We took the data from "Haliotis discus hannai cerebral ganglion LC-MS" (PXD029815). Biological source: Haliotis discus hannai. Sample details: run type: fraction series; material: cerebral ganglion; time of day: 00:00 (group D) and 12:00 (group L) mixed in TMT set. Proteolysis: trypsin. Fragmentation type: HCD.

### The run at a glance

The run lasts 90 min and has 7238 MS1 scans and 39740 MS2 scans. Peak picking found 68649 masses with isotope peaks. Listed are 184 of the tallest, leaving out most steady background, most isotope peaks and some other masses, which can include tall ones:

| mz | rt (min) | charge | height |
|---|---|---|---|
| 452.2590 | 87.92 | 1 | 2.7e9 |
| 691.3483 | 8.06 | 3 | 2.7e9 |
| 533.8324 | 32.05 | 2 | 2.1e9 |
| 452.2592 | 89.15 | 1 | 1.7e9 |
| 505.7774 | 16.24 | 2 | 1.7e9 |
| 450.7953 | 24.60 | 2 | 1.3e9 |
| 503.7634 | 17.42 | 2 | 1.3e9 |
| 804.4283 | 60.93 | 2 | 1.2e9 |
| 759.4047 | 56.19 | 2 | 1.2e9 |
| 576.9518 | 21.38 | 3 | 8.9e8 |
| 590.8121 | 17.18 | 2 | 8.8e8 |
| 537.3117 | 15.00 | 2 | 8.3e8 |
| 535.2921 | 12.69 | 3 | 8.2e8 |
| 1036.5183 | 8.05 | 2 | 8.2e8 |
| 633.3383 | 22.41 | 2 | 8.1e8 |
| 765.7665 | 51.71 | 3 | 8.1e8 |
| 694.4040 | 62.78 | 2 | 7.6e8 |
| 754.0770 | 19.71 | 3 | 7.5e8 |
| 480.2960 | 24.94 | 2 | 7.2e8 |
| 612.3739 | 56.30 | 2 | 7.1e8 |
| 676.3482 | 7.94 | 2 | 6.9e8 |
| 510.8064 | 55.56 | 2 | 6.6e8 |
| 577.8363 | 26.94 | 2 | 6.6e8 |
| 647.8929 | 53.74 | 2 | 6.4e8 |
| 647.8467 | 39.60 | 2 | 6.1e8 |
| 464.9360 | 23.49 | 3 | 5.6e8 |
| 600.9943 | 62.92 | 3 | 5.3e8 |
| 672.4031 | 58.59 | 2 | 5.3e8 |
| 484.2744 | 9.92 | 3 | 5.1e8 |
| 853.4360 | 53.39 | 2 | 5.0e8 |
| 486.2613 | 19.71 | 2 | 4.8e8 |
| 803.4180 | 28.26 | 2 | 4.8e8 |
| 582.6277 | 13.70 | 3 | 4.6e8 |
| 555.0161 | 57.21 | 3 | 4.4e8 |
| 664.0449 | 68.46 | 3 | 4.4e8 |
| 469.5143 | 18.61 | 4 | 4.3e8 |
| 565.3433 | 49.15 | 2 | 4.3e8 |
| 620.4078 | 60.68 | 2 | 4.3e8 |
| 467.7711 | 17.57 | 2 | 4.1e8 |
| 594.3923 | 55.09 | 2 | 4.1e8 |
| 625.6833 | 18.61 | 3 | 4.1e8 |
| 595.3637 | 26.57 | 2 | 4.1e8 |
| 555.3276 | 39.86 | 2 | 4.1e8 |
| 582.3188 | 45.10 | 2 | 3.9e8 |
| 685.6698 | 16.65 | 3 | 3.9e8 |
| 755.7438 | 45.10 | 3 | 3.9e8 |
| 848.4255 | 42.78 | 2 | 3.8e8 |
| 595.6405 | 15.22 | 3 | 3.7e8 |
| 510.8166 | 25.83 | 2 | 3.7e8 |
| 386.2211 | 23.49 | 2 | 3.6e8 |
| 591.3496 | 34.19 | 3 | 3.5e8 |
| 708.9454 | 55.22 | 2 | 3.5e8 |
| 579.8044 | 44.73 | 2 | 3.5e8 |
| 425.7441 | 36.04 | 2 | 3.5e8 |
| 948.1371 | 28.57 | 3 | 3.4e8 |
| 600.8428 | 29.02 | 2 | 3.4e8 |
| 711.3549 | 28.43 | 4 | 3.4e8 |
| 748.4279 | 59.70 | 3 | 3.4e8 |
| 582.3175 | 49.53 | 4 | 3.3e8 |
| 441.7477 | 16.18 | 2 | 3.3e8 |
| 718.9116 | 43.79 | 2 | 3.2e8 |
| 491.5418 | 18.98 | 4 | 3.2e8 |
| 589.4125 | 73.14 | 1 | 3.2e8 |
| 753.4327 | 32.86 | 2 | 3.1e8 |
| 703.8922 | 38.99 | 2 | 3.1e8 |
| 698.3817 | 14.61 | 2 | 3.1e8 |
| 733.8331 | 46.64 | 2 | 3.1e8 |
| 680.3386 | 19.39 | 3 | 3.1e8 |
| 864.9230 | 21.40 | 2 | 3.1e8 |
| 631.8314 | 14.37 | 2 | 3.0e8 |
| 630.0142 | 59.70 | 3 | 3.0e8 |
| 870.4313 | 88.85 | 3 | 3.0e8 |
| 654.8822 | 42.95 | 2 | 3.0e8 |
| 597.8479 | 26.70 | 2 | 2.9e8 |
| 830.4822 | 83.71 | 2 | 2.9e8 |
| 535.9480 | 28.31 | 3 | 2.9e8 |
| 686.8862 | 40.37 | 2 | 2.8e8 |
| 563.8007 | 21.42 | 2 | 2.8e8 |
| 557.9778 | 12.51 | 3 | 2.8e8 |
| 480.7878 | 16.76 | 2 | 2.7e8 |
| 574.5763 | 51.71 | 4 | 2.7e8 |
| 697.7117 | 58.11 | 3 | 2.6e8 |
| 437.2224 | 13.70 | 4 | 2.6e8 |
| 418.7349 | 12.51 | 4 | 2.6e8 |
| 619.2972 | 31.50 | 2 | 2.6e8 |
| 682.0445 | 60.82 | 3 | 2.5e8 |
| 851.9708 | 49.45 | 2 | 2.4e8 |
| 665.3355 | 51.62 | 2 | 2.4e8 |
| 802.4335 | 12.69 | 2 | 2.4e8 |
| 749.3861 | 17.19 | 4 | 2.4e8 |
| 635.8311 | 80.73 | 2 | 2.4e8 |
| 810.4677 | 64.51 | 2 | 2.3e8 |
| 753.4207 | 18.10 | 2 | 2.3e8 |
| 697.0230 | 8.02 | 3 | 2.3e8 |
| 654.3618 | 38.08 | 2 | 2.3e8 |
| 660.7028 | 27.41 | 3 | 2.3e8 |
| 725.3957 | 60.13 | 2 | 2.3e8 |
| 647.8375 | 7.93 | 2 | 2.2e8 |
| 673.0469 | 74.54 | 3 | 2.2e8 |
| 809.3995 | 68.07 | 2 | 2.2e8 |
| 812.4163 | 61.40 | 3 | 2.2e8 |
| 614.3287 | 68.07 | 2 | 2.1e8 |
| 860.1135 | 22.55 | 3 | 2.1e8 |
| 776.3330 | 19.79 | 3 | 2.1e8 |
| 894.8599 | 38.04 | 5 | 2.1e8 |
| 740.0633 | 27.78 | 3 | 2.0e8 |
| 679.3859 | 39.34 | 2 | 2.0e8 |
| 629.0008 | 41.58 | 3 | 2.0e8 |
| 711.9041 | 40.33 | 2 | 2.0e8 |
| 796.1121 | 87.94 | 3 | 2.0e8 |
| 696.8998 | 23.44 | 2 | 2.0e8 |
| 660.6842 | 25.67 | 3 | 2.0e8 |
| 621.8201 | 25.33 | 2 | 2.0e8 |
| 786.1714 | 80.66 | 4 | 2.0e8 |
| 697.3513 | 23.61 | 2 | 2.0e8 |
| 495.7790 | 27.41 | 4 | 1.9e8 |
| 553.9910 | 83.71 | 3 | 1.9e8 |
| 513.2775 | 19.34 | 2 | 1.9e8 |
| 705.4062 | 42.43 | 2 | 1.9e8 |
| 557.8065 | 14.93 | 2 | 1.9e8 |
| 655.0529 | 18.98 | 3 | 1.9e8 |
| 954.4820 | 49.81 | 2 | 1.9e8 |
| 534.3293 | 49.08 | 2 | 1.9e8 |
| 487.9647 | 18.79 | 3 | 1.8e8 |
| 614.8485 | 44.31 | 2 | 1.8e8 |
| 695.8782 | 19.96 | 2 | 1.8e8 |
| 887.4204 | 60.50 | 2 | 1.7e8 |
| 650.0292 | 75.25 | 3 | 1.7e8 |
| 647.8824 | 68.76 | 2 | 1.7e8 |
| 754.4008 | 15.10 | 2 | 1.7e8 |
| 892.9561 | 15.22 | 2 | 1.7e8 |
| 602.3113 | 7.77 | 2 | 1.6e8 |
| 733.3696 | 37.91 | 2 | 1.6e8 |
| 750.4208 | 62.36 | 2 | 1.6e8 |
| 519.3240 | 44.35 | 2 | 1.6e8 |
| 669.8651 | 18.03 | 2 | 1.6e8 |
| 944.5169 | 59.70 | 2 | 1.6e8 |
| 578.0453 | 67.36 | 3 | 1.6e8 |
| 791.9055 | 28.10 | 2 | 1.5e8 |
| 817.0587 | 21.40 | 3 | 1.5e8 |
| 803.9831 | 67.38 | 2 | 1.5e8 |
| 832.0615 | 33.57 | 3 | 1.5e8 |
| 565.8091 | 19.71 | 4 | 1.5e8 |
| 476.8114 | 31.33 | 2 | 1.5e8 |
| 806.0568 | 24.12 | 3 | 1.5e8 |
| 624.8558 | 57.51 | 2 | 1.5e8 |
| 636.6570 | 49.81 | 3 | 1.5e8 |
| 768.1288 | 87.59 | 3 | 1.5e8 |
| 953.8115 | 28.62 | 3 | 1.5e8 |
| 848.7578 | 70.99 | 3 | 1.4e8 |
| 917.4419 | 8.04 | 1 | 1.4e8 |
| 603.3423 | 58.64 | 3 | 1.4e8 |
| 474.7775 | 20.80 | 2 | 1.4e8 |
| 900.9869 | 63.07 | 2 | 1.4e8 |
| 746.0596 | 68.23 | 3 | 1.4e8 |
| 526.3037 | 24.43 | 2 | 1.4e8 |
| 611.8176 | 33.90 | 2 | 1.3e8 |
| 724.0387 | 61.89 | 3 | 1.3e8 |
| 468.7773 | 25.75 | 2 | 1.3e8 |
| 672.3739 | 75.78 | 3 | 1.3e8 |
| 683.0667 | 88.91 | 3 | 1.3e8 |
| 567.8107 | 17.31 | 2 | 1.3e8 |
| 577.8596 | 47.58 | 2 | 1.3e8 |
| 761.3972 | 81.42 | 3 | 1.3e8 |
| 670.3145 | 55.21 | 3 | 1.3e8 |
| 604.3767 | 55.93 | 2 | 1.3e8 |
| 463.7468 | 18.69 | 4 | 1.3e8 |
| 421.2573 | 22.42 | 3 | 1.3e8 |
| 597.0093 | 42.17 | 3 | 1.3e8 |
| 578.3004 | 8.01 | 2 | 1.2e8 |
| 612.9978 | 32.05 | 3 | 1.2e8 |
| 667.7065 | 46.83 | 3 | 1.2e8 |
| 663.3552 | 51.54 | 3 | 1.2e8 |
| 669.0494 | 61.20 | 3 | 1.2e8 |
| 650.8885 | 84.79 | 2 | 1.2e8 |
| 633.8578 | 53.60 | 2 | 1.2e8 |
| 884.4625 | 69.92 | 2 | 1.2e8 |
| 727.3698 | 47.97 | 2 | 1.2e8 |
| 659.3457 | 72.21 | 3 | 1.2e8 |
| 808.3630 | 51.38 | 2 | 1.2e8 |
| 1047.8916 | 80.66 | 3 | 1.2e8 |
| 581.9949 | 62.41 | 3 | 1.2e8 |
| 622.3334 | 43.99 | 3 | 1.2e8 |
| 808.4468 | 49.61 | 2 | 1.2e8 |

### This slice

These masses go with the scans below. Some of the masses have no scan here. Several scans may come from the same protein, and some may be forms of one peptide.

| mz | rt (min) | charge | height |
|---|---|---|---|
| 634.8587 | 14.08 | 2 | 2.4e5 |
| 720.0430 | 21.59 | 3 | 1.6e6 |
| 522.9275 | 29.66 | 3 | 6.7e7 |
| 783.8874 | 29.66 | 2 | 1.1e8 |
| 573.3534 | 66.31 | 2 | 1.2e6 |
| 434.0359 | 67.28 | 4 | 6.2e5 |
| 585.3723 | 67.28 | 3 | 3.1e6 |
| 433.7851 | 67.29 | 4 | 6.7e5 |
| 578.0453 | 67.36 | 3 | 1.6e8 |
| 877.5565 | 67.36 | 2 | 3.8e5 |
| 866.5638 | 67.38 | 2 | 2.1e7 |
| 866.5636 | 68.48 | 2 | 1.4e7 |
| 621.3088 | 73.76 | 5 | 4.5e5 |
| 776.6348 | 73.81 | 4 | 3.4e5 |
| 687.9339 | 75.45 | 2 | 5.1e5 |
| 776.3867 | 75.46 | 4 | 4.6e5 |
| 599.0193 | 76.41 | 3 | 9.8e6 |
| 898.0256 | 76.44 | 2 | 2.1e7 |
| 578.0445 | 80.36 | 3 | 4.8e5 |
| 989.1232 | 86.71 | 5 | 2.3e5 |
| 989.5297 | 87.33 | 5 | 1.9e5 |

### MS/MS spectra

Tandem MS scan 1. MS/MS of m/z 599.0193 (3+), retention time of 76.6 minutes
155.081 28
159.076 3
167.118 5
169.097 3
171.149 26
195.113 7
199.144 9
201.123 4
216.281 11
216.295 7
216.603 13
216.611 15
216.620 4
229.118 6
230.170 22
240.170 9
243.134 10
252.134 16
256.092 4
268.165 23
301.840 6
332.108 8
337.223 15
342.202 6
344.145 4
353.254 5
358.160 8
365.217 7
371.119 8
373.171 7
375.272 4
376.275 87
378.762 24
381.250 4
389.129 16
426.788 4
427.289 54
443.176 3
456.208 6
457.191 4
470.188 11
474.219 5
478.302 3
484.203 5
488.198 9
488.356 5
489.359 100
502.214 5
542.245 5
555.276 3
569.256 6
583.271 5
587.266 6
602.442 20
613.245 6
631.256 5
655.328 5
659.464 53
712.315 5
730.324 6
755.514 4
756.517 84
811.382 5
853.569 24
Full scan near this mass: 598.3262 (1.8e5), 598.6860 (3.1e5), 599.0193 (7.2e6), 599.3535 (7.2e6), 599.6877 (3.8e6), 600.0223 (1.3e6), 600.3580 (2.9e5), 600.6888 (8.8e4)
Peak assignments: int. PG = 155.081, int. GT = 159.076, int. PP-CO = 167.118, a2 = 171.149, int. PP = 195.113, b2 = 199.144, int. DI-CO = 201.123, int. DI = 229.118, tag ion = 230.170, int. IE = 243.134, int. PPG = 252.134, int. PGI = 268.165, int. TDD = 332.108, int. DDI = 344.145, int. DIE = 358.160, int. LPPG = 365.217, int. VGTD = 373.171, y1 = 376.275, y5²⁺ = 378.762, int. PGIL = 381.250, int. GTDD = 389.129, y6²⁺ = 427.289, int. PPGIL = 478.302, y2 = 489.359, b6-H2O = 569.256, b6 = 587.266, y3 = 602.442, y4 = 659.464, y5 = 756.517, b8-H2O = 811.382, y6 = 853.569
Putative peptide: VVGTDDIELPPGILK[TMT6plex]
ID confidence: very strong
Source protein: Hemocyanin type 1 (A0A7R6RYX0, Haliotis discus)

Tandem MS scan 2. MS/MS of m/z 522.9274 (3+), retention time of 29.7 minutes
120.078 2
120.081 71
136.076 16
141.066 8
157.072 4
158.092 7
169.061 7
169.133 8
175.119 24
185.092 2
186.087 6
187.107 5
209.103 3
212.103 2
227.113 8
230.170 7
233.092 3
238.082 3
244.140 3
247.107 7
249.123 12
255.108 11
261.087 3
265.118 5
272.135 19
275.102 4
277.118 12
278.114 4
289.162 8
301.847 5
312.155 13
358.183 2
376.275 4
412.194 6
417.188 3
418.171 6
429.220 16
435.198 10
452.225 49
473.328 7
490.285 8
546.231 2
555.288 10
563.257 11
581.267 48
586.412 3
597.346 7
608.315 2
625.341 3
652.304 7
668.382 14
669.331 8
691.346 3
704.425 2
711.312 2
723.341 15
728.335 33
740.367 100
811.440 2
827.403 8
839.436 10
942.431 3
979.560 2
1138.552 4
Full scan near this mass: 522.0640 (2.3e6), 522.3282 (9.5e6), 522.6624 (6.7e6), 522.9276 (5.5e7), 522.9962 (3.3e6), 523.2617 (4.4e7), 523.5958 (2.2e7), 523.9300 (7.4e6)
Peak assignments: F immonium = 120.081, Y immonium = 136.076, a2 = 158.092, b2-NH3 = 169.061, y1 = 175.119, b2 = 186.087, int. SR = 244.140, int. FE-CO = 249.123, b3-H2O = 255.108, y2-NH3 = 272.135, int. FE = 277.118, int. YN = 278.114, y2 = 289.162, int. PVD = 312.155, int. NSR = 358.183, b4-NH3 = 412.194, b4 = 429.220, y3-NH3 = 435.198, y3 = 452.225, y4-H2O = 563.257, y4 = 581.267, a6 = 597.346, b6-NH3 = 608.315, b6 = 625.341, y11²⁺ = 691.346, y5-NH3 = 711.312, b7-NH3 = 723.341, y5 = 728.335, b7 = 740.367, a8 = 811.440, y6 = 827.403, b8 = 839.436, y7 = 942.431, y9 = 1138.552
Putative peptide: ANSRPVDVFEYNR
ID confidence: very strong
Source protein: Hemocyanin type 1 (A0A7R6RYX0, Haliotis discus)

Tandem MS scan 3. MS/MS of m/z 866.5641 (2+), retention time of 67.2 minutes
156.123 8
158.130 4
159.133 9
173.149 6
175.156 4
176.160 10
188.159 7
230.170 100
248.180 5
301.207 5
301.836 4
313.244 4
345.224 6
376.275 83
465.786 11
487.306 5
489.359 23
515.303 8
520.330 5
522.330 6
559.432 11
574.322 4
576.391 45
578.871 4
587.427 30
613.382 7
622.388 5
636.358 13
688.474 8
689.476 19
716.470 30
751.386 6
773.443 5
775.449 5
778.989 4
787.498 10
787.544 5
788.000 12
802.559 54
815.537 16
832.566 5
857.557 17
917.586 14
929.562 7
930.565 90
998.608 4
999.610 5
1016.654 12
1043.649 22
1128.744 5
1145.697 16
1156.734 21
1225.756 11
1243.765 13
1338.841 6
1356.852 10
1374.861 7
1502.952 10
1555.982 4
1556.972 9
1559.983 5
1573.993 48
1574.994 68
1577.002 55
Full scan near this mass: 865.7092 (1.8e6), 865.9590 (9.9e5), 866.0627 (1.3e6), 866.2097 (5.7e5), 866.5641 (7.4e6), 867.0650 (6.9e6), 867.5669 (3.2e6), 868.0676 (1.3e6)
Peak assignments: tag ion = 230.170, y1 = 376.275, b4²⁺ = 465.786, y2 = 489.359, b5²⁺ = 522.330, a1 = 559.432, y3 = 576.391, b6²⁺ = 578.871, b1 = 587.427, b7-H2O²⁺ = 613.382, b7²⁺ = 622.388, a2 = 688.474, y4 = 689.476, b2 = 716.470, a3 = 787.544, y5 = 802.559, b3 = 815.537, p-H2O²⁺ = 857.557, y6 = 917.586, b4 = 930.565, y7 = 1016.654, b5 = 1043.649, a6 = 1128.744, y8 = 1145.697, b6 = 1156.734, b7-H2O = 1225.756, b7 = 1243.765, b8-H2O = 1338.841, b8 = 1356.852
Putative peptide: [TMT6plex]-K[TMT6plex]EVDLLSLK[TMT6plex]
ID confidence: very strong
Source protein: Hemocyanin type 1 (A0A7R6RYX0, Haliotis discus)

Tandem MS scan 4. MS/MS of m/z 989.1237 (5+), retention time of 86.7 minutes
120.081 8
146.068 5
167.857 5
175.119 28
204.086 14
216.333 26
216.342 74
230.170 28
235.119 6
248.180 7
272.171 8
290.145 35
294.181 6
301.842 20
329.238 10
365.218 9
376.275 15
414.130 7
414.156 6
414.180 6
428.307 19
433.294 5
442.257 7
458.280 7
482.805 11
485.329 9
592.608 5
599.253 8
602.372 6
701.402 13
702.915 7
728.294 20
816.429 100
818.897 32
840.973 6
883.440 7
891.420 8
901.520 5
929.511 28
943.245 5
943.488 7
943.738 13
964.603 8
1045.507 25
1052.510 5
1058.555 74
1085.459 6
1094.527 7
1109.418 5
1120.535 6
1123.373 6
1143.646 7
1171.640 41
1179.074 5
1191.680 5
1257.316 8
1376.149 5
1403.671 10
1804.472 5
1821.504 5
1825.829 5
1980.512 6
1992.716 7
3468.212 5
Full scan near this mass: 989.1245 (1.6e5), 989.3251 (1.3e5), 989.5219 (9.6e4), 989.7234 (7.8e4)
Peak assignments: F immonium = 120.081, y1 = 175.119, tag ion = 230.170, y2 = 290.145, b1 = 329.238, int. LPPG = 365.218, b2 = 428.307, b3 = 485.329, y5 = 599.253, b5 = 701.402, y6 = 728.294, b6 = 816.429, y12²⁺ = 818.897, a7 = 901.520, b7 = 929.511, y17²⁺ = 1045.507, b8 = 1058.555, y9 = 1109.418, a9 = 1143.646, b9 = 1171.640, y30³⁺ = 1257.316, y23²⁺ = 1403.671
Putative peptide: [TMT6plex]-VVGTDDIELPPGILK[TMT6plex]EPTIEFEPALGDGLK[TMT6plex]HEDEGHDDR selected as M+1
ID confidence: strong
Source protein: Hemocyanin type 1 (A0A7R6RYX0, Haliotis discus)

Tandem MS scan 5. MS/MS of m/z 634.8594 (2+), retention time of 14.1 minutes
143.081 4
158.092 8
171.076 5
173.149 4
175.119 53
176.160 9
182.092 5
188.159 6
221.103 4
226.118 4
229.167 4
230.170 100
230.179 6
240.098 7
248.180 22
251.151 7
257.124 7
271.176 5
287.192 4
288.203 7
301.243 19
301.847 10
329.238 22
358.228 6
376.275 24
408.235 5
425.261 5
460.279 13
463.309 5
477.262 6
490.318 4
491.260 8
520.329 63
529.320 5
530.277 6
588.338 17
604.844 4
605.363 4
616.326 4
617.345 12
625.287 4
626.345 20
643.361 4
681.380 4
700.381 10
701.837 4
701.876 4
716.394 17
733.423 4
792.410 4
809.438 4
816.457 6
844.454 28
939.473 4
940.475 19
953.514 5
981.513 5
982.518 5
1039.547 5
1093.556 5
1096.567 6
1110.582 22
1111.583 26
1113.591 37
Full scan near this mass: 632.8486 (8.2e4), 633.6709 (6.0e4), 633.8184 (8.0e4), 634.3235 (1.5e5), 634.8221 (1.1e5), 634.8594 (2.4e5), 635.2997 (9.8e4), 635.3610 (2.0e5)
Peak assignments: y1-NH3 = 158.092, y1 = 175.119, tag ion = 230.170, y2-NH3 = 271.176, y2 = 288.203, a1 = 301.243, b1 = 329.238, y3-NH3 = 408.235, y3 = 425.261, b2 = 460.279, b6²⁺ = 491.260, b3 = 588.338, p-NH3²⁺ = 626.345, y5 = 681.380, b4 = 716.394, y6-NH3 = 792.410, y6 = 809.438, a5 = 816.457, b5 = 844.454, y7 = 940.475, a6 = 953.514, b6 = 981.513, b6+i = 982.518
Putative peptide: [TMT6plex]-VMQQQHLR
ID confidence: very strong
Source protein: Hemocyanin type 1 (A0A7R6RYX0, Haliotis discus)

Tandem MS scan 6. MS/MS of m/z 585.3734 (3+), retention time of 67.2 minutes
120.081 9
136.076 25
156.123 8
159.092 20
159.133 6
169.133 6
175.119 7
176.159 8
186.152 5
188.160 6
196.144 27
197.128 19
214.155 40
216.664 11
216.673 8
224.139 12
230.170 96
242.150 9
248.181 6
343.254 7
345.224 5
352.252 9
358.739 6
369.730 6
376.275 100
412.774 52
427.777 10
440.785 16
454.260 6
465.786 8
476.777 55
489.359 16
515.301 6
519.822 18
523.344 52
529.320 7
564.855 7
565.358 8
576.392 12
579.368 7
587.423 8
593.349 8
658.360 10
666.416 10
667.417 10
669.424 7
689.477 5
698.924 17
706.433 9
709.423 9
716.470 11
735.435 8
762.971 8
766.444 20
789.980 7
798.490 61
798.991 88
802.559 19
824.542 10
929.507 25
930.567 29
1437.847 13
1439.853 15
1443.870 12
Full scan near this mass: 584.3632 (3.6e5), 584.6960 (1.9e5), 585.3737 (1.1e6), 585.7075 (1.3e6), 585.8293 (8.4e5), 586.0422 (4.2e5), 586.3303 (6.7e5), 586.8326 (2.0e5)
Peak assignments: -
Putative peptide: unknown

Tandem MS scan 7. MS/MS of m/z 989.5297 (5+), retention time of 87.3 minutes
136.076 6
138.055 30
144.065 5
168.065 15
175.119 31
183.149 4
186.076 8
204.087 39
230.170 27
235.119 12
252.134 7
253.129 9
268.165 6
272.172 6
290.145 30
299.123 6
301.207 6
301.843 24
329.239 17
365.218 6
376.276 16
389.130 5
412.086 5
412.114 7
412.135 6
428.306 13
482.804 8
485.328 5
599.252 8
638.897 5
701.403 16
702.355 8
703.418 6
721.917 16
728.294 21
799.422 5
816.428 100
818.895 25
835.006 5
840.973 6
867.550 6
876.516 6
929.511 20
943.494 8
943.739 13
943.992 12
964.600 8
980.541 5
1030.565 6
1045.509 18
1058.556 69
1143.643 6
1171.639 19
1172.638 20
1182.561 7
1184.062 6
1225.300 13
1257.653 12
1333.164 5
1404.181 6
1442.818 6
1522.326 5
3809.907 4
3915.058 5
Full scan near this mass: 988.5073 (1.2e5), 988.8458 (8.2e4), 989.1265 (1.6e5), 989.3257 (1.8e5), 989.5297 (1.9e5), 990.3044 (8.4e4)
Peak assignments: y1 = 175.119, tag ion = 230.170, int. PPG = 252.134, int. PGI = 268.165, y2 = 290.145, b1 = 329.239, int. LPPG = 365.218, int. GTDD = 389.130, b2 = 428.306, b3 = 485.328, y5 = 599.252, b5 = 701.403, y6 = 728.294, b6 = 816.428, y12²⁺ = 818.895, int. PGILK[TMT6plex]E = 867.550, b7 = 929.511, a8 = 1030.565, y17²⁺ = 1045.509, b8 = 1058.556, a9 = 1143.643, b9 = 1171.639, b9+i = 1172.638
Putative peptide: [TMT6plex]-VVGTDDIELPPGILK[TMT6plex]EPTIEFEPALGDGLK[TMT6plex]HEDEGHDDR selected as M+3
ID confidence: strong
Source protein: Hemocyanin type 1 (A0A7R6RYX0, Haliotis discus)

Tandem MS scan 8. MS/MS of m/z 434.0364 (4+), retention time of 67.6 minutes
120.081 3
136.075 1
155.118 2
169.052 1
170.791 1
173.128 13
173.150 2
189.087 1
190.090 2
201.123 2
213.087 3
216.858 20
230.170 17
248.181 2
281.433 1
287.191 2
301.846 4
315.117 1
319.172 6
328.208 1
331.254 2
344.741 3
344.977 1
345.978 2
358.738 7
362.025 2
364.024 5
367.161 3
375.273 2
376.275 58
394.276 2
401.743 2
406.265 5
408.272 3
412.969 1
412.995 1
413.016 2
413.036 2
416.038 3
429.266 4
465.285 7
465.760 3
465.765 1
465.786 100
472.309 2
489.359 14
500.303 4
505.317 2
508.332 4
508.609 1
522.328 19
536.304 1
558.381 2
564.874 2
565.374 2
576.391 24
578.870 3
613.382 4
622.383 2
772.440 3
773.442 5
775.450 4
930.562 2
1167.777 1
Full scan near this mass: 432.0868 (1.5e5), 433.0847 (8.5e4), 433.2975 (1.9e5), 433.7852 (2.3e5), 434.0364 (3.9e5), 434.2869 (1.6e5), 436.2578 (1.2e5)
Peak assignments: int. LS-CO = 173.128, int. LS = 201.123, tag ion = 230.170, b2²⁺ = 358.738, y1 = 376.275, b3²⁺ = 408.272, b4²⁺ = 465.786, y2 = 489.359, b5²⁺ = 522.328, y3-H2O = 558.381, y3 = 576.391, b6²⁺ = 578.870, b7-H2O²⁺ = 613.382, b7²⁺ = 622.383, b4 = 930.562
Putative peptide: [TMT6plex]-K[TMT6plex]EVDLLSLK[TMT6plex] selected as M+1
ID confidence: very strong
Source protein: Hemocyanin type 1 (A0A7R6RYX0, Haliotis discus)

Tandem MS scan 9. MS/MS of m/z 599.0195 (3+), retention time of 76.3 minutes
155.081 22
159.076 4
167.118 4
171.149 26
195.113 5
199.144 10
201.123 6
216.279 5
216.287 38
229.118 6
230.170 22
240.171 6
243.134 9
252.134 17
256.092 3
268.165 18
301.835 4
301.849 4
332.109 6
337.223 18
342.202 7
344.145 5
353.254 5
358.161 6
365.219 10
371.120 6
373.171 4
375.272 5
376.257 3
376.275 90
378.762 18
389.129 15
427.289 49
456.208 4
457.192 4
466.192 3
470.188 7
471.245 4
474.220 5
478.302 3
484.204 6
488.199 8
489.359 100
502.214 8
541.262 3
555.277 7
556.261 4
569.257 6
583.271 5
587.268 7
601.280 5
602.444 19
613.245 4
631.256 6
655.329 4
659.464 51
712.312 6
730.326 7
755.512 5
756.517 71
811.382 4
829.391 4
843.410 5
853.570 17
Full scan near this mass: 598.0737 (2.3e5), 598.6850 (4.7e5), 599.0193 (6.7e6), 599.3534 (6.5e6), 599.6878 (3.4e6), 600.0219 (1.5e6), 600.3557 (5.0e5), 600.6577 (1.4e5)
Same precursor as scan 1 and at about the same time. Shared peaks include scan 1's y1, y2, y3, y4, y5, y5²⁺, y6 and y6²⁺.
Peak assignments: int. PG = 155.081, int. GT = 159.076, int. PP-CO = 167.118, a2 = 171.149, int. PP = 195.113, b2 = 199.144, int. DI-CO = 201.123, int. DI = 229.118, tag ion = 230.170, int. IE = 243.134, int. PPG = 252.134, int. PGI = 268.165, int. TDD = 332.109, int. DDI = 344.145, int. DIE = 358.161, int. LPPG = 365.219, int. VGTD = 373.171, y1 = 376.275, y5²⁺ = 378.762, int. GTDD = 389.129, y6²⁺ = 427.289, int. DIEL = 471.245, int. PPGIL = 478.302, y2 = 489.359, b6-H2O = 569.257, b6 = 587.268, y3 = 602.444, y4 = 659.464, y5 = 756.517, b8-H2O = 811.382, b8 = 829.391, y6 = 853.570
Putative peptide: VVGTDDIELPPGILK[TMT6plex]
ID confidence: very strong
Source protein: Hemocyanin type 1 (A0A7R6RYX0, Haliotis discus)

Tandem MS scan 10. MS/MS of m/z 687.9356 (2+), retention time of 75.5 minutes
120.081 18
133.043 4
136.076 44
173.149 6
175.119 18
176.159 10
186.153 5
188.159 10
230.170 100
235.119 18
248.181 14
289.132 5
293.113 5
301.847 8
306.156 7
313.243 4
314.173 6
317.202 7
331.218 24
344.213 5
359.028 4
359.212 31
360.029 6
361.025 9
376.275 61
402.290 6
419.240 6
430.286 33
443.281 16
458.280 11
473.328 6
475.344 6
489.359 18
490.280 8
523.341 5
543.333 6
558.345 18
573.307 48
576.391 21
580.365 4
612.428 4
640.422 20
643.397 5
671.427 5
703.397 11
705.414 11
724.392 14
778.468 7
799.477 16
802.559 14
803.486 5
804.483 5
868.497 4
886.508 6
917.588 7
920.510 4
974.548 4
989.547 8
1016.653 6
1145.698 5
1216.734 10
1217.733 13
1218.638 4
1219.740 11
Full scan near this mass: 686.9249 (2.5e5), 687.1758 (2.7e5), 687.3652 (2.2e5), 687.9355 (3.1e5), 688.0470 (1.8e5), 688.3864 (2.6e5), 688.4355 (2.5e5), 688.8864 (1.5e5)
Against scan 3, the neutral mass is about 357.26 Da lighter. Recurring here: scan 3's y1, y2, y3, y5, y6 and y7. Moved by the same mass: that scan's b2 to 359.212 (b1 here), b3 to 458.280 (b2 here), b4 to 573.307 (b3 here), b6 to 799.477 (b5 here), b7 to 886.508 (b6 here).
Peak assignments: tag ion = 230.170, a1 = 331.218, b1 = 359.212, y1 = 376.275, a2 = 430.286, b2 = 458.280, y2 = 489.359, b3 = 573.307, y3 = 576.391, b5 = 799.477, y5 = 802.559, b6-H2O = 868.497, b6 = 886.508, y6 = 917.588, y7 = 1016.653
Putative peptide: [TMT6plex]-EVDLLSLK[TMT6plex]
ID confidence: very strong
Source protein: Hemocyanin type 1 (A0A7R6RYX0, Haliotis discus)

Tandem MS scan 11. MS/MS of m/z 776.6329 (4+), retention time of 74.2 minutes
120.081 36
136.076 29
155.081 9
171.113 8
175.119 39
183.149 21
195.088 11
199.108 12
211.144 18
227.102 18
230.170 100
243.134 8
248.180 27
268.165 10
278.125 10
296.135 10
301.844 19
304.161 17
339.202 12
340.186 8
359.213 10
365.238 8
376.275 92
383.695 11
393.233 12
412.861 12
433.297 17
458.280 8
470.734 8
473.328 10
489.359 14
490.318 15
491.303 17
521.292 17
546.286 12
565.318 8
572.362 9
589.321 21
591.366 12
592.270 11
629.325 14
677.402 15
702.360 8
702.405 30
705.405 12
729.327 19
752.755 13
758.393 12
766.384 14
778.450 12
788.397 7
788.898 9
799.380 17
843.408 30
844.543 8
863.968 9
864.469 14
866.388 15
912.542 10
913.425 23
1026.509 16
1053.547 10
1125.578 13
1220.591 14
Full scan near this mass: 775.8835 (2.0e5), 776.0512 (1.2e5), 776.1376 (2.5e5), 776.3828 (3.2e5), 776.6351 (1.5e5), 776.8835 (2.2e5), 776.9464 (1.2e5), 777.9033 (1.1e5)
Peak assignments: F immonium = 120.081, Y immonium = 136.076, y1 = 175.119, tag ion = 230.170, int. GHT-H2O = 278.125, int. GHT = 296.135, y2 = 304.161, int. IPE = 340.186, a1 = 365.238, b1 = 393.233, b2 = 521.292, y4 = 546.286, int. PELDH = 592.270, y5-CH4SO = 629.325, y6-CH4SO = 766.384, b4 = 799.380, b5 = 913.425, b6 = 1026.509, b7 = 1125.578, y10-CH4SO = 1220.591
Putative peptide: [TMT6plex]-YQYDNLVFHGHTIPELDHM[Oxidation]LEER selected as M+2
ID confidence: weak
Also possible: [TMT6plex]-YQYDNLVFHGHTIP[Oxidation]ELDHMLEER selected as M+2 - very weak; [TMT6plex]-YQYDNLVFH[Oxidation]GHTIPELDHMLEER selected as M+2 - very weak; [TMT6plex]-YQYDNLVFHGH[Oxidation]TIPELDHMLEER selected as M+2 - very weak
Source protein: Hemocyanin type 1 (A0A7R6RYX0, Haliotis discus), if the peptide is right

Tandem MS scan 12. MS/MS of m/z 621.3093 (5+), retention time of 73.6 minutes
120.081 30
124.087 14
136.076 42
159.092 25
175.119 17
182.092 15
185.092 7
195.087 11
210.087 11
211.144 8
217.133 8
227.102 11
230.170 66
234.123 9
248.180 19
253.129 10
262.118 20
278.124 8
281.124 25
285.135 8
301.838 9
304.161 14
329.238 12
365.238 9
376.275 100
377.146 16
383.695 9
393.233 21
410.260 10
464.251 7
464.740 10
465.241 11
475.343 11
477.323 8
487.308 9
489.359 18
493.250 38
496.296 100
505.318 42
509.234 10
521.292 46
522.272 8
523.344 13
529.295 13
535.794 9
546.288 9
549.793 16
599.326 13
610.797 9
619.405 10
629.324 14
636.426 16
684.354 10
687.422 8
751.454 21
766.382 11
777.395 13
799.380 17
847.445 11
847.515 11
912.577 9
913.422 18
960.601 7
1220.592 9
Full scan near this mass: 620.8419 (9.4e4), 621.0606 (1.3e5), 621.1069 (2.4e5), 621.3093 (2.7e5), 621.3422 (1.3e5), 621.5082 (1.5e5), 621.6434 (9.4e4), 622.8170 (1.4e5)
Peak assignments: F immonium = 120.081, Y immonium = 136.076, y1 = 175.119, tag ion = 230.170, y2 = 304.161, a1 = 365.238, b1 = 393.233, b2 = 521.292, y4 = 546.288, y5-CH4SO = 629.324, b3 = 684.354, y6-CH4SO = 766.382, b4 = 799.380, b5 = 913.422, y10-CH4SO = 1220.592
Putative peptide: [TMT6plex]-YQYDNLVFHGHTIPELDHM[Oxidation]LEER selected as M+1
ID confidence: weak
Also possible: [TMT6plex]-YQYDNLVFHGHTIP[Oxidation]ELDHMLEER selected as M+1 - very weak
Source protein: Hemocyanin type 1 (A0A7R6RYX0, Haliotis discus), if the peptide is right

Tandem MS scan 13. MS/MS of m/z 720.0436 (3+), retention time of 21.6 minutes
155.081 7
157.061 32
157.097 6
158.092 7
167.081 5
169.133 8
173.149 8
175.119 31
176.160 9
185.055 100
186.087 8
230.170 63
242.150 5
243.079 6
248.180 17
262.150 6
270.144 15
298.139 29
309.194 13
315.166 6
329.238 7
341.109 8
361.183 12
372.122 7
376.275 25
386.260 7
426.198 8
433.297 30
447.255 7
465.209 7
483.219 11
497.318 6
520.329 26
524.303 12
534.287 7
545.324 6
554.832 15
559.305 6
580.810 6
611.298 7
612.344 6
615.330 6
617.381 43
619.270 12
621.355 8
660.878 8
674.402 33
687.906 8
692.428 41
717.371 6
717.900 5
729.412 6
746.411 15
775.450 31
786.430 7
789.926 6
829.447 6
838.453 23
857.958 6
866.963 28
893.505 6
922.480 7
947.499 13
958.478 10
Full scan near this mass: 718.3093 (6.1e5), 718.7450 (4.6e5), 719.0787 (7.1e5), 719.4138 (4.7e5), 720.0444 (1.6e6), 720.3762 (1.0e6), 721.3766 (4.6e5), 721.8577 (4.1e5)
Peak assignments: y1-NH3 = 158.092, y1 = 175.119, tag ion = 230.170, y8²⁺ = 497.318, y9²⁺ = 554.832, b3 = 611.298, y10²⁺ = 612.344
Putative peptide: [TMT6plex]-HEDEGHDDRLSHVLIR selected as M+1
ID confidence: moderate
Source protein: Hemocyanin type 1 (A0A7R6RYX0, Haliotis discus), if the peptide is right

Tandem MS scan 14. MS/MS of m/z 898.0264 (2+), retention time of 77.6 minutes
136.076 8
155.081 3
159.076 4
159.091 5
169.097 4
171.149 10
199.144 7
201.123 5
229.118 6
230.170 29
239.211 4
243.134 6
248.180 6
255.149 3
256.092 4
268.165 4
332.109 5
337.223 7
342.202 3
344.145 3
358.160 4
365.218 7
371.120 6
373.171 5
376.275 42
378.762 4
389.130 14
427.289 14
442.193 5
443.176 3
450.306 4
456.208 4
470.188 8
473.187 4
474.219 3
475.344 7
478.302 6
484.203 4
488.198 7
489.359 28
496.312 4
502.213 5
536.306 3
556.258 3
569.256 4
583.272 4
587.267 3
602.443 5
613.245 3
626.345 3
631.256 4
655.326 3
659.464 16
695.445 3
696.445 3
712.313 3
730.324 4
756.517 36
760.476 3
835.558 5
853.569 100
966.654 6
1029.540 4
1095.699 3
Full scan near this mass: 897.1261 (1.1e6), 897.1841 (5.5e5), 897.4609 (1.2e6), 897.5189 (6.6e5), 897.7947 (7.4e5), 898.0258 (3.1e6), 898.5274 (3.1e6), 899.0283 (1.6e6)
Same neutral mass as scan 9, in a different charge state. Recurring here: that scan's b2, b6, y1, y2, y3, y4, y5 and y6.
Peak assignments: int. PG = 155.081, int. GT = 159.076, a2 = 171.149, b2 = 199.144, int. DI-CO = 201.123, int. DI = 229.118, tag ion = 230.170, int. IE = 243.134, int. PGI = 268.165, int. TDD = 332.109, int. DDI = 344.145, int. DIE = 358.160, int. LPPG = 365.218, int. VGTD = 373.171, y1 = 376.275, int. GTDD = 389.130, int. DDIE = 473.187, int. PPGIL = 478.302, y2 = 489.359, b6-H2O = 569.256, b6 = 587.267, y3 = 602.443, y4 = 659.464, y5 = 756.517, y6 = 853.569, y7 = 966.654, y8 = 1095.699
Putative peptide: VVGTDDIELPPGILK[TMT6plex]
ID confidence: very strong
Source protein: Hemocyanin type 1 (A0A7R6RYX0, Haliotis discus)

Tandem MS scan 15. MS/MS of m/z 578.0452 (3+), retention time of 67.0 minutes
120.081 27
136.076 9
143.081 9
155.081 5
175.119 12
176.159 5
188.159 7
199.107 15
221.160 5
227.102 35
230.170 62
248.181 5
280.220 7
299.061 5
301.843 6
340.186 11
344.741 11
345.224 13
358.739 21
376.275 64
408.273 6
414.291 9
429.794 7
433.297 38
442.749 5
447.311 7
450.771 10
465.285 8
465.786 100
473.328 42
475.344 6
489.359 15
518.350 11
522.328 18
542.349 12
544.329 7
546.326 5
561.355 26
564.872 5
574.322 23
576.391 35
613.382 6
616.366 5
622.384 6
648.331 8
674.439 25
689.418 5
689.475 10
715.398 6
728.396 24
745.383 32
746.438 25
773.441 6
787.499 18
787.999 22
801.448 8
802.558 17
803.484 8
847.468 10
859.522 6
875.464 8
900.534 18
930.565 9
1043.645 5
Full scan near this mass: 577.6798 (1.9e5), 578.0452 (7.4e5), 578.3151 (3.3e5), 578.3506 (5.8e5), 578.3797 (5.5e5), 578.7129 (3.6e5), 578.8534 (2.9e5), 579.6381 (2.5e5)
Same neutral mass as scan 3, at another charge and at about the same time. Shared peaks include that scan's b5, b5²⁺, b7²⁺, y1, y2, y3, y4 and y5.
Peak assignments: tag ion = 230.170, b2²⁺ = 358.739, y1 = 376.275, b3²⁺ = 408.273, b4²⁺ = 465.786, y2 = 489.359, b5²⁺ = 522.328, y3 = 576.391, b7-H2O²⁺ = 613.382, b7²⁺ = 622.384, y4 = 689.475, y5 = 802.558, b4 = 930.565, b5 = 1043.645
Putative peptide: [TMT6plex]-K[TMT6plex]EVDLLSLK[TMT6plex]
ID confidence: very strong
Source protein: Hemocyanin type 1 (A0A7R6RYX0, Haliotis discus)

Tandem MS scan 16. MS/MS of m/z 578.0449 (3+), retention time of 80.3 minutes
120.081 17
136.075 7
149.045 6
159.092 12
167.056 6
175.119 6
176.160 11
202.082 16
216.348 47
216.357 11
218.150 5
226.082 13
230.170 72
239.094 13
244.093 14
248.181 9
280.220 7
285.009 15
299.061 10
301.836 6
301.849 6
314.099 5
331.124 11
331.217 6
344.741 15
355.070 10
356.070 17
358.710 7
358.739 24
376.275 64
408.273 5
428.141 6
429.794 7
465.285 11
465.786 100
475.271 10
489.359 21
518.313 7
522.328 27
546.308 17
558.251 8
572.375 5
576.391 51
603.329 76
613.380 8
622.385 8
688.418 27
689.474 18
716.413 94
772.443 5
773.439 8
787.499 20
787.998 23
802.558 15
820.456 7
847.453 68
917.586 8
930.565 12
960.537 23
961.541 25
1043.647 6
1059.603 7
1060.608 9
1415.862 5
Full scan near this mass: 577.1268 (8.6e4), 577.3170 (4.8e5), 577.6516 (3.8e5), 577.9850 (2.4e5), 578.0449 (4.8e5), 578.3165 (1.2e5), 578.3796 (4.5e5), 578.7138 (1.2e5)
The same neutral mass as scan 3, at another charge, but 13 min later. Shared peaks include scan 3's b5²⁺, b7²⁺, y1, y2, y3, y4, y5 and y6.
Peak assignments: tag ion = 230.170, b2²⁺ = 358.739, y1 = 376.275, b3²⁺ = 408.273, b4²⁺ = 465.786, y2 = 489.359, b5²⁺ = 522.328, y3 = 576.391, b7-H2O²⁺ = 613.380, b7²⁺ = 622.385, y4 = 689.474, y5 = 802.558, y6 = 917.586, b4 = 930.565, b5 = 1043.647
Putative peptide: [TMT6plex]-K[TMT6plex]EVDLLSLK[TMT6plex]
ID confidence: very strong
Source protein: Hemocyanin type 1 (A0A7R6RYX0, Haliotis discus)

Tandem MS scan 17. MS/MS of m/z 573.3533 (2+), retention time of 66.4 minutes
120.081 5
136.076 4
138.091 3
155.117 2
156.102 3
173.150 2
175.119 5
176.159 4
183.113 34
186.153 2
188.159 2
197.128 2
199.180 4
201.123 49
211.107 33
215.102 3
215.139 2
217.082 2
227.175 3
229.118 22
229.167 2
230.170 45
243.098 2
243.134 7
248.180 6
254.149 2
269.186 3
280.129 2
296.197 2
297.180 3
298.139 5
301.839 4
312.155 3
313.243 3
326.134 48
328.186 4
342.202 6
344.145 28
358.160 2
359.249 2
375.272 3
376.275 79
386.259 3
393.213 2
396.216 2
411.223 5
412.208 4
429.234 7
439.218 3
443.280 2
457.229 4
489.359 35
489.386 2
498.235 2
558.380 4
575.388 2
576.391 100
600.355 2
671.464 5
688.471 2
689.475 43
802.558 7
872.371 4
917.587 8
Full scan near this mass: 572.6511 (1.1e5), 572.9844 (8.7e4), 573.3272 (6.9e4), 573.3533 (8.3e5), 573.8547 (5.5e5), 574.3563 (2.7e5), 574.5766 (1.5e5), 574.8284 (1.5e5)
Against scan 10, this peptide measures about 229.16 Da lighter. The peaks in common include scan 10's y1, y2, y3, y5 and y6. Moved by the same mass: that scan's b2 to 229.118, b3 to 344.145.
Peak assignments: int. LL-CO = 199.180, a2 = 201.123, b2-H2O = 211.107, int. VD = 215.102, int. LL = 227.175, b2 = 229.118, tag ion = 230.170, b3-H2O = 326.134, int. VDL = 328.186, int. DLL = 342.202, b3 = 344.145, y1-NH3 = 359.249, y1 = 376.275, a4 = 429.234, b4-H2O = 439.218, b4 = 457.229, y2 = 489.359, y3-H2O = 558.380, y3 = 576.391, y4-H2O = 671.464, y4 = 689.475, y5 = 802.558, y6 = 917.587
Putative peptide: EVDLLSLK[TMT6plex]
ID confidence: very strong
Source protein: Hemocyanin type 1 (A0A7R6RYX0, Haliotis discus)

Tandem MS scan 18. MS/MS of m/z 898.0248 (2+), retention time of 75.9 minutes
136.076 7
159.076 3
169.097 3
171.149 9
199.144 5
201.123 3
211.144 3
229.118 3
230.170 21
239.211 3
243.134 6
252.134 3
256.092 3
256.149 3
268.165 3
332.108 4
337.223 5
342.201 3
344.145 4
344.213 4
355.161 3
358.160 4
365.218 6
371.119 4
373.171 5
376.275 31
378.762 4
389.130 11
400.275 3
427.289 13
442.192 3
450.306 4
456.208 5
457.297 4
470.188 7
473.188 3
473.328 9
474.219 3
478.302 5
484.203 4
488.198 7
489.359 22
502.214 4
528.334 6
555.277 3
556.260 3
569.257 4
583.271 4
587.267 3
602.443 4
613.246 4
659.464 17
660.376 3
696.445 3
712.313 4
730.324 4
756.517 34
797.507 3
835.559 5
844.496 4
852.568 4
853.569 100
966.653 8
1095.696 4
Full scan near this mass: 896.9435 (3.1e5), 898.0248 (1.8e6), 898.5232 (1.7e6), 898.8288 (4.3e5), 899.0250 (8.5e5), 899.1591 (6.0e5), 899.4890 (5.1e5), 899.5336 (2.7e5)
The same neutral mass as scan 1, at another charge. Shared peaks include that scan's b2, b6, y1, y2, y3, y4, y5 and y6.
Peak assignments: int. GT = 159.076, a2 = 171.149, b2 = 199.144, int. DI-CO = 201.123, int. LP = 211.144, int. DI = 229.118, tag ion = 230.170, int. IE = 243.134, int. PPG = 252.134, int. PGI = 268.165, int. TDD = 332.108, int. DDI = 344.145, int. DIE = 358.160, int. LPPG = 365.218, int. VGTD = 373.171, y1 = 376.275, int. GTDD = 389.130, int. DDIE = 473.188, int. PPGIL = 478.302, y2 = 489.359, b6-H2O = 569.257, b6 = 587.267, y3 = 602.443, y4 = 659.464, y5 = 756.517, y6 = 853.569, y7 = 966.653, y8 = 1095.696
Putative peptide: VVGTDDIELPPGILK[TMT6plex]
ID confidence: very strong
Source protein: Hemocyanin type 1 (A0A7R6RYX0, Haliotis discus)

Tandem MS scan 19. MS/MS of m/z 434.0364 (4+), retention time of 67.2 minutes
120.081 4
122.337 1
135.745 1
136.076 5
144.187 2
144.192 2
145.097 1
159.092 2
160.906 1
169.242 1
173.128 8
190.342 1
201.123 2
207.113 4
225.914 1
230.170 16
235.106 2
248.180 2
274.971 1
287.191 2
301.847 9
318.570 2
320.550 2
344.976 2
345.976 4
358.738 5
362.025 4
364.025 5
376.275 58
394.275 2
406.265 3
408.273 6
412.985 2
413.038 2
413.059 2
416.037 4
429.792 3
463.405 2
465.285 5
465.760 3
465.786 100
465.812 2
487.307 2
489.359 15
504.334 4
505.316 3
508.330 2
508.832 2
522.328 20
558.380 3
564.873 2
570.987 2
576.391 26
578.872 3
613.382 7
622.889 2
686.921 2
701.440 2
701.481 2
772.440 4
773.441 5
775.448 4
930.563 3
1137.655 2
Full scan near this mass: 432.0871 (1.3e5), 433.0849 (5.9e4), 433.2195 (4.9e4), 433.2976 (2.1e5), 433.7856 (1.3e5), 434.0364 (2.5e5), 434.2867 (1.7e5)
Peak assignments: int. LS-CO = 173.128, int. LS = 201.123, tag ion = 230.170, b2²⁺ = 358.738, y1 = 376.275, b3²⁺ = 408.273, b4²⁺ = 465.786, y2 = 489.359, y7²⁺ = 508.832, b5²⁺ = 522.328, y3-H2O = 558.380, y3 = 576.391, b6²⁺ = 578.872, b7-H2O²⁺ = 613.382, b4 = 930.563
Putative peptide: [TMT6plex]-K[TMT6plex]EVDLLSLK[TMT6plex] selected as M+1
ID confidence: very strong
Source protein: Hemocyanin type 1 (A0A7R6RYX0, Haliotis discus)

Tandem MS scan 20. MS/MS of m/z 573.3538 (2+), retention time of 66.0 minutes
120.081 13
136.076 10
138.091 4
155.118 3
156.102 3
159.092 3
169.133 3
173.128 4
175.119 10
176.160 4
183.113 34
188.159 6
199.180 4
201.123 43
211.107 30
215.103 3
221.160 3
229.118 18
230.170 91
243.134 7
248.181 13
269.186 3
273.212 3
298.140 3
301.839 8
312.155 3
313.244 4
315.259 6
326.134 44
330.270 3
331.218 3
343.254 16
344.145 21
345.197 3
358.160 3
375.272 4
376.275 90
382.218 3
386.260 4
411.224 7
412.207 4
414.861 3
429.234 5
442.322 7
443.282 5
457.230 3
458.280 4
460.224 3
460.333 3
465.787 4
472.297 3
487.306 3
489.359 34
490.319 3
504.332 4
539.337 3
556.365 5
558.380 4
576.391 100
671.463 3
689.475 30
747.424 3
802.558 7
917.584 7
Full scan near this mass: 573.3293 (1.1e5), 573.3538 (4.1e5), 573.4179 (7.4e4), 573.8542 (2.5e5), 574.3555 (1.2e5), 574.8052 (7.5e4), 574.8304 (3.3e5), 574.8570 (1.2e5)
Same precursor as scan 17 and at about the same time. Recurring here: that scan's b3, b4, y1, y2, y3, y4, y5 and y6.
Peak assignments: a2 = 201.123, b2-H2O = 211.107, int. VD = 215.103, b2 = 229.118, tag ion = 230.170, b3-H2O = 326.134, b3 = 344.145, y1 = 376.275, a4 = 429.234, b4 = 457.230, y2 = 489.359, y3-H2O = 558.380, y3 = 576.391, y4-H2O = 671.463, y4 = 689.475, y5 = 802.558, y6 = 917.584
Putative peptide: EVDLLSLK[TMT6plex]
ID confidence: very strong
Source protein: Hemocyanin type 1 (A0A7R6RYX0, Haliotis discus)

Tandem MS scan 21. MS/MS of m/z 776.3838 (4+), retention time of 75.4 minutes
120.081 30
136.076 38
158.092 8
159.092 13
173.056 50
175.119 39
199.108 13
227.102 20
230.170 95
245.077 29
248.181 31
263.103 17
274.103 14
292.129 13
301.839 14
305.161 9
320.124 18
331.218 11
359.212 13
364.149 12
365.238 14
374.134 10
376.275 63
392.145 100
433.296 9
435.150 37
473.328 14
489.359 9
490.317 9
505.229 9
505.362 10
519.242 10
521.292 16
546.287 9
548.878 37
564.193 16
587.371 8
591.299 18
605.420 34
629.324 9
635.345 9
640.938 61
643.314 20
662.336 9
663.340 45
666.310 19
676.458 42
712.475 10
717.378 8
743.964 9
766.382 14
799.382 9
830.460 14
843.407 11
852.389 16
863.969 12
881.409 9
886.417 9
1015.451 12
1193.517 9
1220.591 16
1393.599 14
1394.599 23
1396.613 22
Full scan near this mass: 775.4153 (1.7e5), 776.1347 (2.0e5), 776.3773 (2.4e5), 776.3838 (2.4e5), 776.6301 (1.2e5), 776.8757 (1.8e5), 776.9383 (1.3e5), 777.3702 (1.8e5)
Peak assignments: -
Putative peptide: no peptide assigned

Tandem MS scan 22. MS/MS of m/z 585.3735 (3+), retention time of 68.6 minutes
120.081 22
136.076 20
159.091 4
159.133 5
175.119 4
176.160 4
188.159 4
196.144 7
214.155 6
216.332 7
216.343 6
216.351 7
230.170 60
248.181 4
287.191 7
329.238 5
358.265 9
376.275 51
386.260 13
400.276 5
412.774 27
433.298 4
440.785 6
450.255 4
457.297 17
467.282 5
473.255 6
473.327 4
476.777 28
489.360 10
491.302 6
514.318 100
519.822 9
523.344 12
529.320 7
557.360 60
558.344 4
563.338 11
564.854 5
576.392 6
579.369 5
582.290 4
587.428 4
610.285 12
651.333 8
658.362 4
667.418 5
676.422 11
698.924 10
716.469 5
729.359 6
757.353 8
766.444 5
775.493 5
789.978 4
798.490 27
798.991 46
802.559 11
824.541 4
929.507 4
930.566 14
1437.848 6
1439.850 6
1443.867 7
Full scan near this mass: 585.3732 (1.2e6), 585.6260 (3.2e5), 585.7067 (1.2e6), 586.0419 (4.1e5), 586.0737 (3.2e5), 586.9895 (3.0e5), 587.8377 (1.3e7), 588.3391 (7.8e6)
Compared with scan 15, this peptide measures about 21.98 Da heavier. The peaks in common include that scan's y1, y2, y3 and y5. Moved by the same mass, divided by the ion's charge: scan 15's b4²⁺ to 476.777.
Peak assignments: tag ion = 230.170, y1-H2O = 358.265, y1 = 376.275, b4²⁺ = 476.777, y2 = 489.360, y7²⁺ = 519.822, y3 = 576.392, p-H2O³⁺ = 579.369, b1 = 587.428, b2 = 716.469, y5 = 802.559
Putative peptide: [TMT6plex]-K[TMT6plex]EVDLLSLK[TMT6plex], carrying a sodium ion in place of a proton (+21.982 Da) at an undetermined site
ID confidence: strong
Source protein: Hemocyanin type 1 (A0A7R6RYX0, Haliotis discus)

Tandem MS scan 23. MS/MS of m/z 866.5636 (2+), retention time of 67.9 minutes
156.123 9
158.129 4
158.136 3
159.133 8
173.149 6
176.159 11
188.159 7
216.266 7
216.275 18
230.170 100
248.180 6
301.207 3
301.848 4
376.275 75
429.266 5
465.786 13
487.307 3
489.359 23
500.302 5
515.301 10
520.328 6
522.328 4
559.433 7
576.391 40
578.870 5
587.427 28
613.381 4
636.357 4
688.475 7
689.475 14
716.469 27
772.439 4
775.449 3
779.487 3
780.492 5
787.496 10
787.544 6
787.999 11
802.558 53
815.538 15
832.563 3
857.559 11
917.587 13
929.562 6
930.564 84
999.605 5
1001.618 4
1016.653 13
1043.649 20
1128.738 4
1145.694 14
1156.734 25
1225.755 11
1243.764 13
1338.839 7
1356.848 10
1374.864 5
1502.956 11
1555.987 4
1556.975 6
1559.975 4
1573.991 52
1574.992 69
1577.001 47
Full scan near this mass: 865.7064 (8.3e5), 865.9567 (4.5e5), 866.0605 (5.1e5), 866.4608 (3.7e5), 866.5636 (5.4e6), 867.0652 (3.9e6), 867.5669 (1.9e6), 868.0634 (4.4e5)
Same neutral mass as scan 16, in a different charge state, but 12 min earlier. Recurring here: that scan's b5, b5²⁺, y1, y2, y3, y4, y5 and y6.
Peak assignments: tag ion = 230.170, y1 = 376.275, b4²⁺ = 465.786, y2 = 489.359, b5²⁺ = 522.328, a1 = 559.433, y3 = 576.391, b6²⁺ = 578.870, b1 = 587.427, b7-H2O²⁺ = 613.381, a2 = 688.475, y4 = 689.475, b2 = 716.469, a3 = 787.544, y5 = 802.558, b3 = 815.538, p-H2O²⁺ = 857.559, y6 = 917.587, b4 = 930.564, y7 = 1016.653, b5 = 1043.649, a6 = 1128.738, y8 = 1145.694, b6 = 1156.734, b7-H2O = 1225.755, b7 = 1243.764, b8-H2O = 1338.839, b8 = 1356.848
Putative peptide: [TMT6plex]-K[TMT6plex]EVDLLSLK[TMT6plex]
ID confidence: very strong
Source protein: Hemocyanin type 1 (A0A7R6RYX0, Haliotis discus)

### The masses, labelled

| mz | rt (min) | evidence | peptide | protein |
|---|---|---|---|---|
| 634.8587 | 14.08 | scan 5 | [TMT6plex]-VMQQQHLR | Hemocyanin type 1 (A0A7R6RYX0) |
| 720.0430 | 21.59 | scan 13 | [TMT6plex]-HEDEGHDDRLSHVLIR selected as M+1 (uncertain) | Hemocyanin type 1 (A0A7R6RYX0), if the peptide is right |
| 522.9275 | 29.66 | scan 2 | ANSRPVDVFEYNR | Hemocyanin type 1 (A0A7R6RYX0) |
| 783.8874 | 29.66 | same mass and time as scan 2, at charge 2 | ANSRPVDVFEYNR | Hemocyanin type 1 (A0A7R6RYX0) |
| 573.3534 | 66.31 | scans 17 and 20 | EVDLLSLK[TMT6plex] | Hemocyanin type 1 (A0A7R6RYX0) |
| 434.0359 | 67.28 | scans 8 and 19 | [TMT6plex]-K[TMT6plex]EVDLLSLK[TMT6plex] selected as M+1 | Hemocyanin type 1 (A0A7R6RYX0) |
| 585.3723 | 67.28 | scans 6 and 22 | [TMT6plex]-K[TMT6plex]EVDLLSLK[TMT6plex] and a sodium ion in place of a proton (+21.982 Da), position not fixed by the fragments | Hemocyanin type 1 (A0A7R6RYX0) |
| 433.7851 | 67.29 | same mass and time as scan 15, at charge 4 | [TMT6plex]-K[TMT6plex]EVDLLSLK[TMT6plex] | Hemocyanin type 1 (A0A7R6RYX0) |
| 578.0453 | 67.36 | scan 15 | [TMT6plex]-K[TMT6plex]EVDLLSLK[TMT6plex] | Hemocyanin type 1 (A0A7R6RYX0) |
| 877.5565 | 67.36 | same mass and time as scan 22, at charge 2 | [TMT6plex]-K[TMT6plex]EVDLLSLK[TMT6plex] with a sodium ion in place of a proton (+21.982 Da) (unlocalised) | Hemocyanin type 1 (A0A7R6RYX0) |
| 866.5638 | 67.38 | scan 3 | [TMT6plex]-K[TMT6plex]EVDLLSLK[TMT6plex] | Hemocyanin type 1 (A0A7R6RYX0) |
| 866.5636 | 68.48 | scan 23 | [TMT6plex]-K[TMT6plex]EVDLLSLK[TMT6plex] | Hemocyanin type 1 (A0A7R6RYX0) |
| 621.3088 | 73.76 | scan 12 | [TMT6plex]-YQYDNLVFHGHTIPELDHM[Oxidation]LEER selected as M+1 (only a guess) | Hemocyanin type 1 (A0A7R6RYX0), if the peptide is right |
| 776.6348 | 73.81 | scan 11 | [TMT6plex]-YQYDNLVFHGHTIPELDHM[Oxidation]LEER selected as M+2 (uncertain) | Hemocyanin type 1 (A0A7R6RYX0), if the peptide is right |
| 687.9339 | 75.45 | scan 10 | [TMT6plex]-EVDLLSLK[TMT6plex] | Hemocyanin type 1 (A0A7R6RYX0) |
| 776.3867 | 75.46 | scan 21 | unassigned | - |
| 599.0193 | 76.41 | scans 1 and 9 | VVGTDDIELPPGILK[TMT6plex] | Hemocyanin type 1 (A0A7R6RYX0) |
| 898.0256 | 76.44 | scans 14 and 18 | VVGTDDIELPPGILK[TMT6plex] | Hemocyanin type 1 (A0A7R6RYX0) |
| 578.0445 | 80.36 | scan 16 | [TMT6plex]-K[TMT6plex]EVDLLSLK[TMT6plex] | Hemocyanin type 1 (A0A7R6RYX0) |
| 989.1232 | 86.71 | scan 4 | [TMT6plex]-VVGTDDIELPPGILK[TMT6plex]EPTIEFEPALGDGLK[TMT6plex]HEDEGHDDR selected as M+1 | Hemocyanin type 1 (A0A7R6RYX0) |
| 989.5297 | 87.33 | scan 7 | [TMT6plex]-VVGTDDIELPPGILK[TMT6plex]EPTIEFEPALGDGLK[TMT6plex]HEDEGHDDR selected as M+3 | Hemocyanin type 1 (A0A7R6RYX0) |

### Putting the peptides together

- Scans 1, 2, 3, 4, 5, 7, 8, 9, 10, 14, 15, 16, 17, 18, 19, 20, 22 and 23: 6 peptides of Hemocyanin type 1 (A0A7R6RYX0, Haliotis discus). These scans cover residues 2770-2782, 2869-2876, 2887-2925 and 2933-2941 of its 3420 residues. Scans 11, 12 and 13 may belong here too.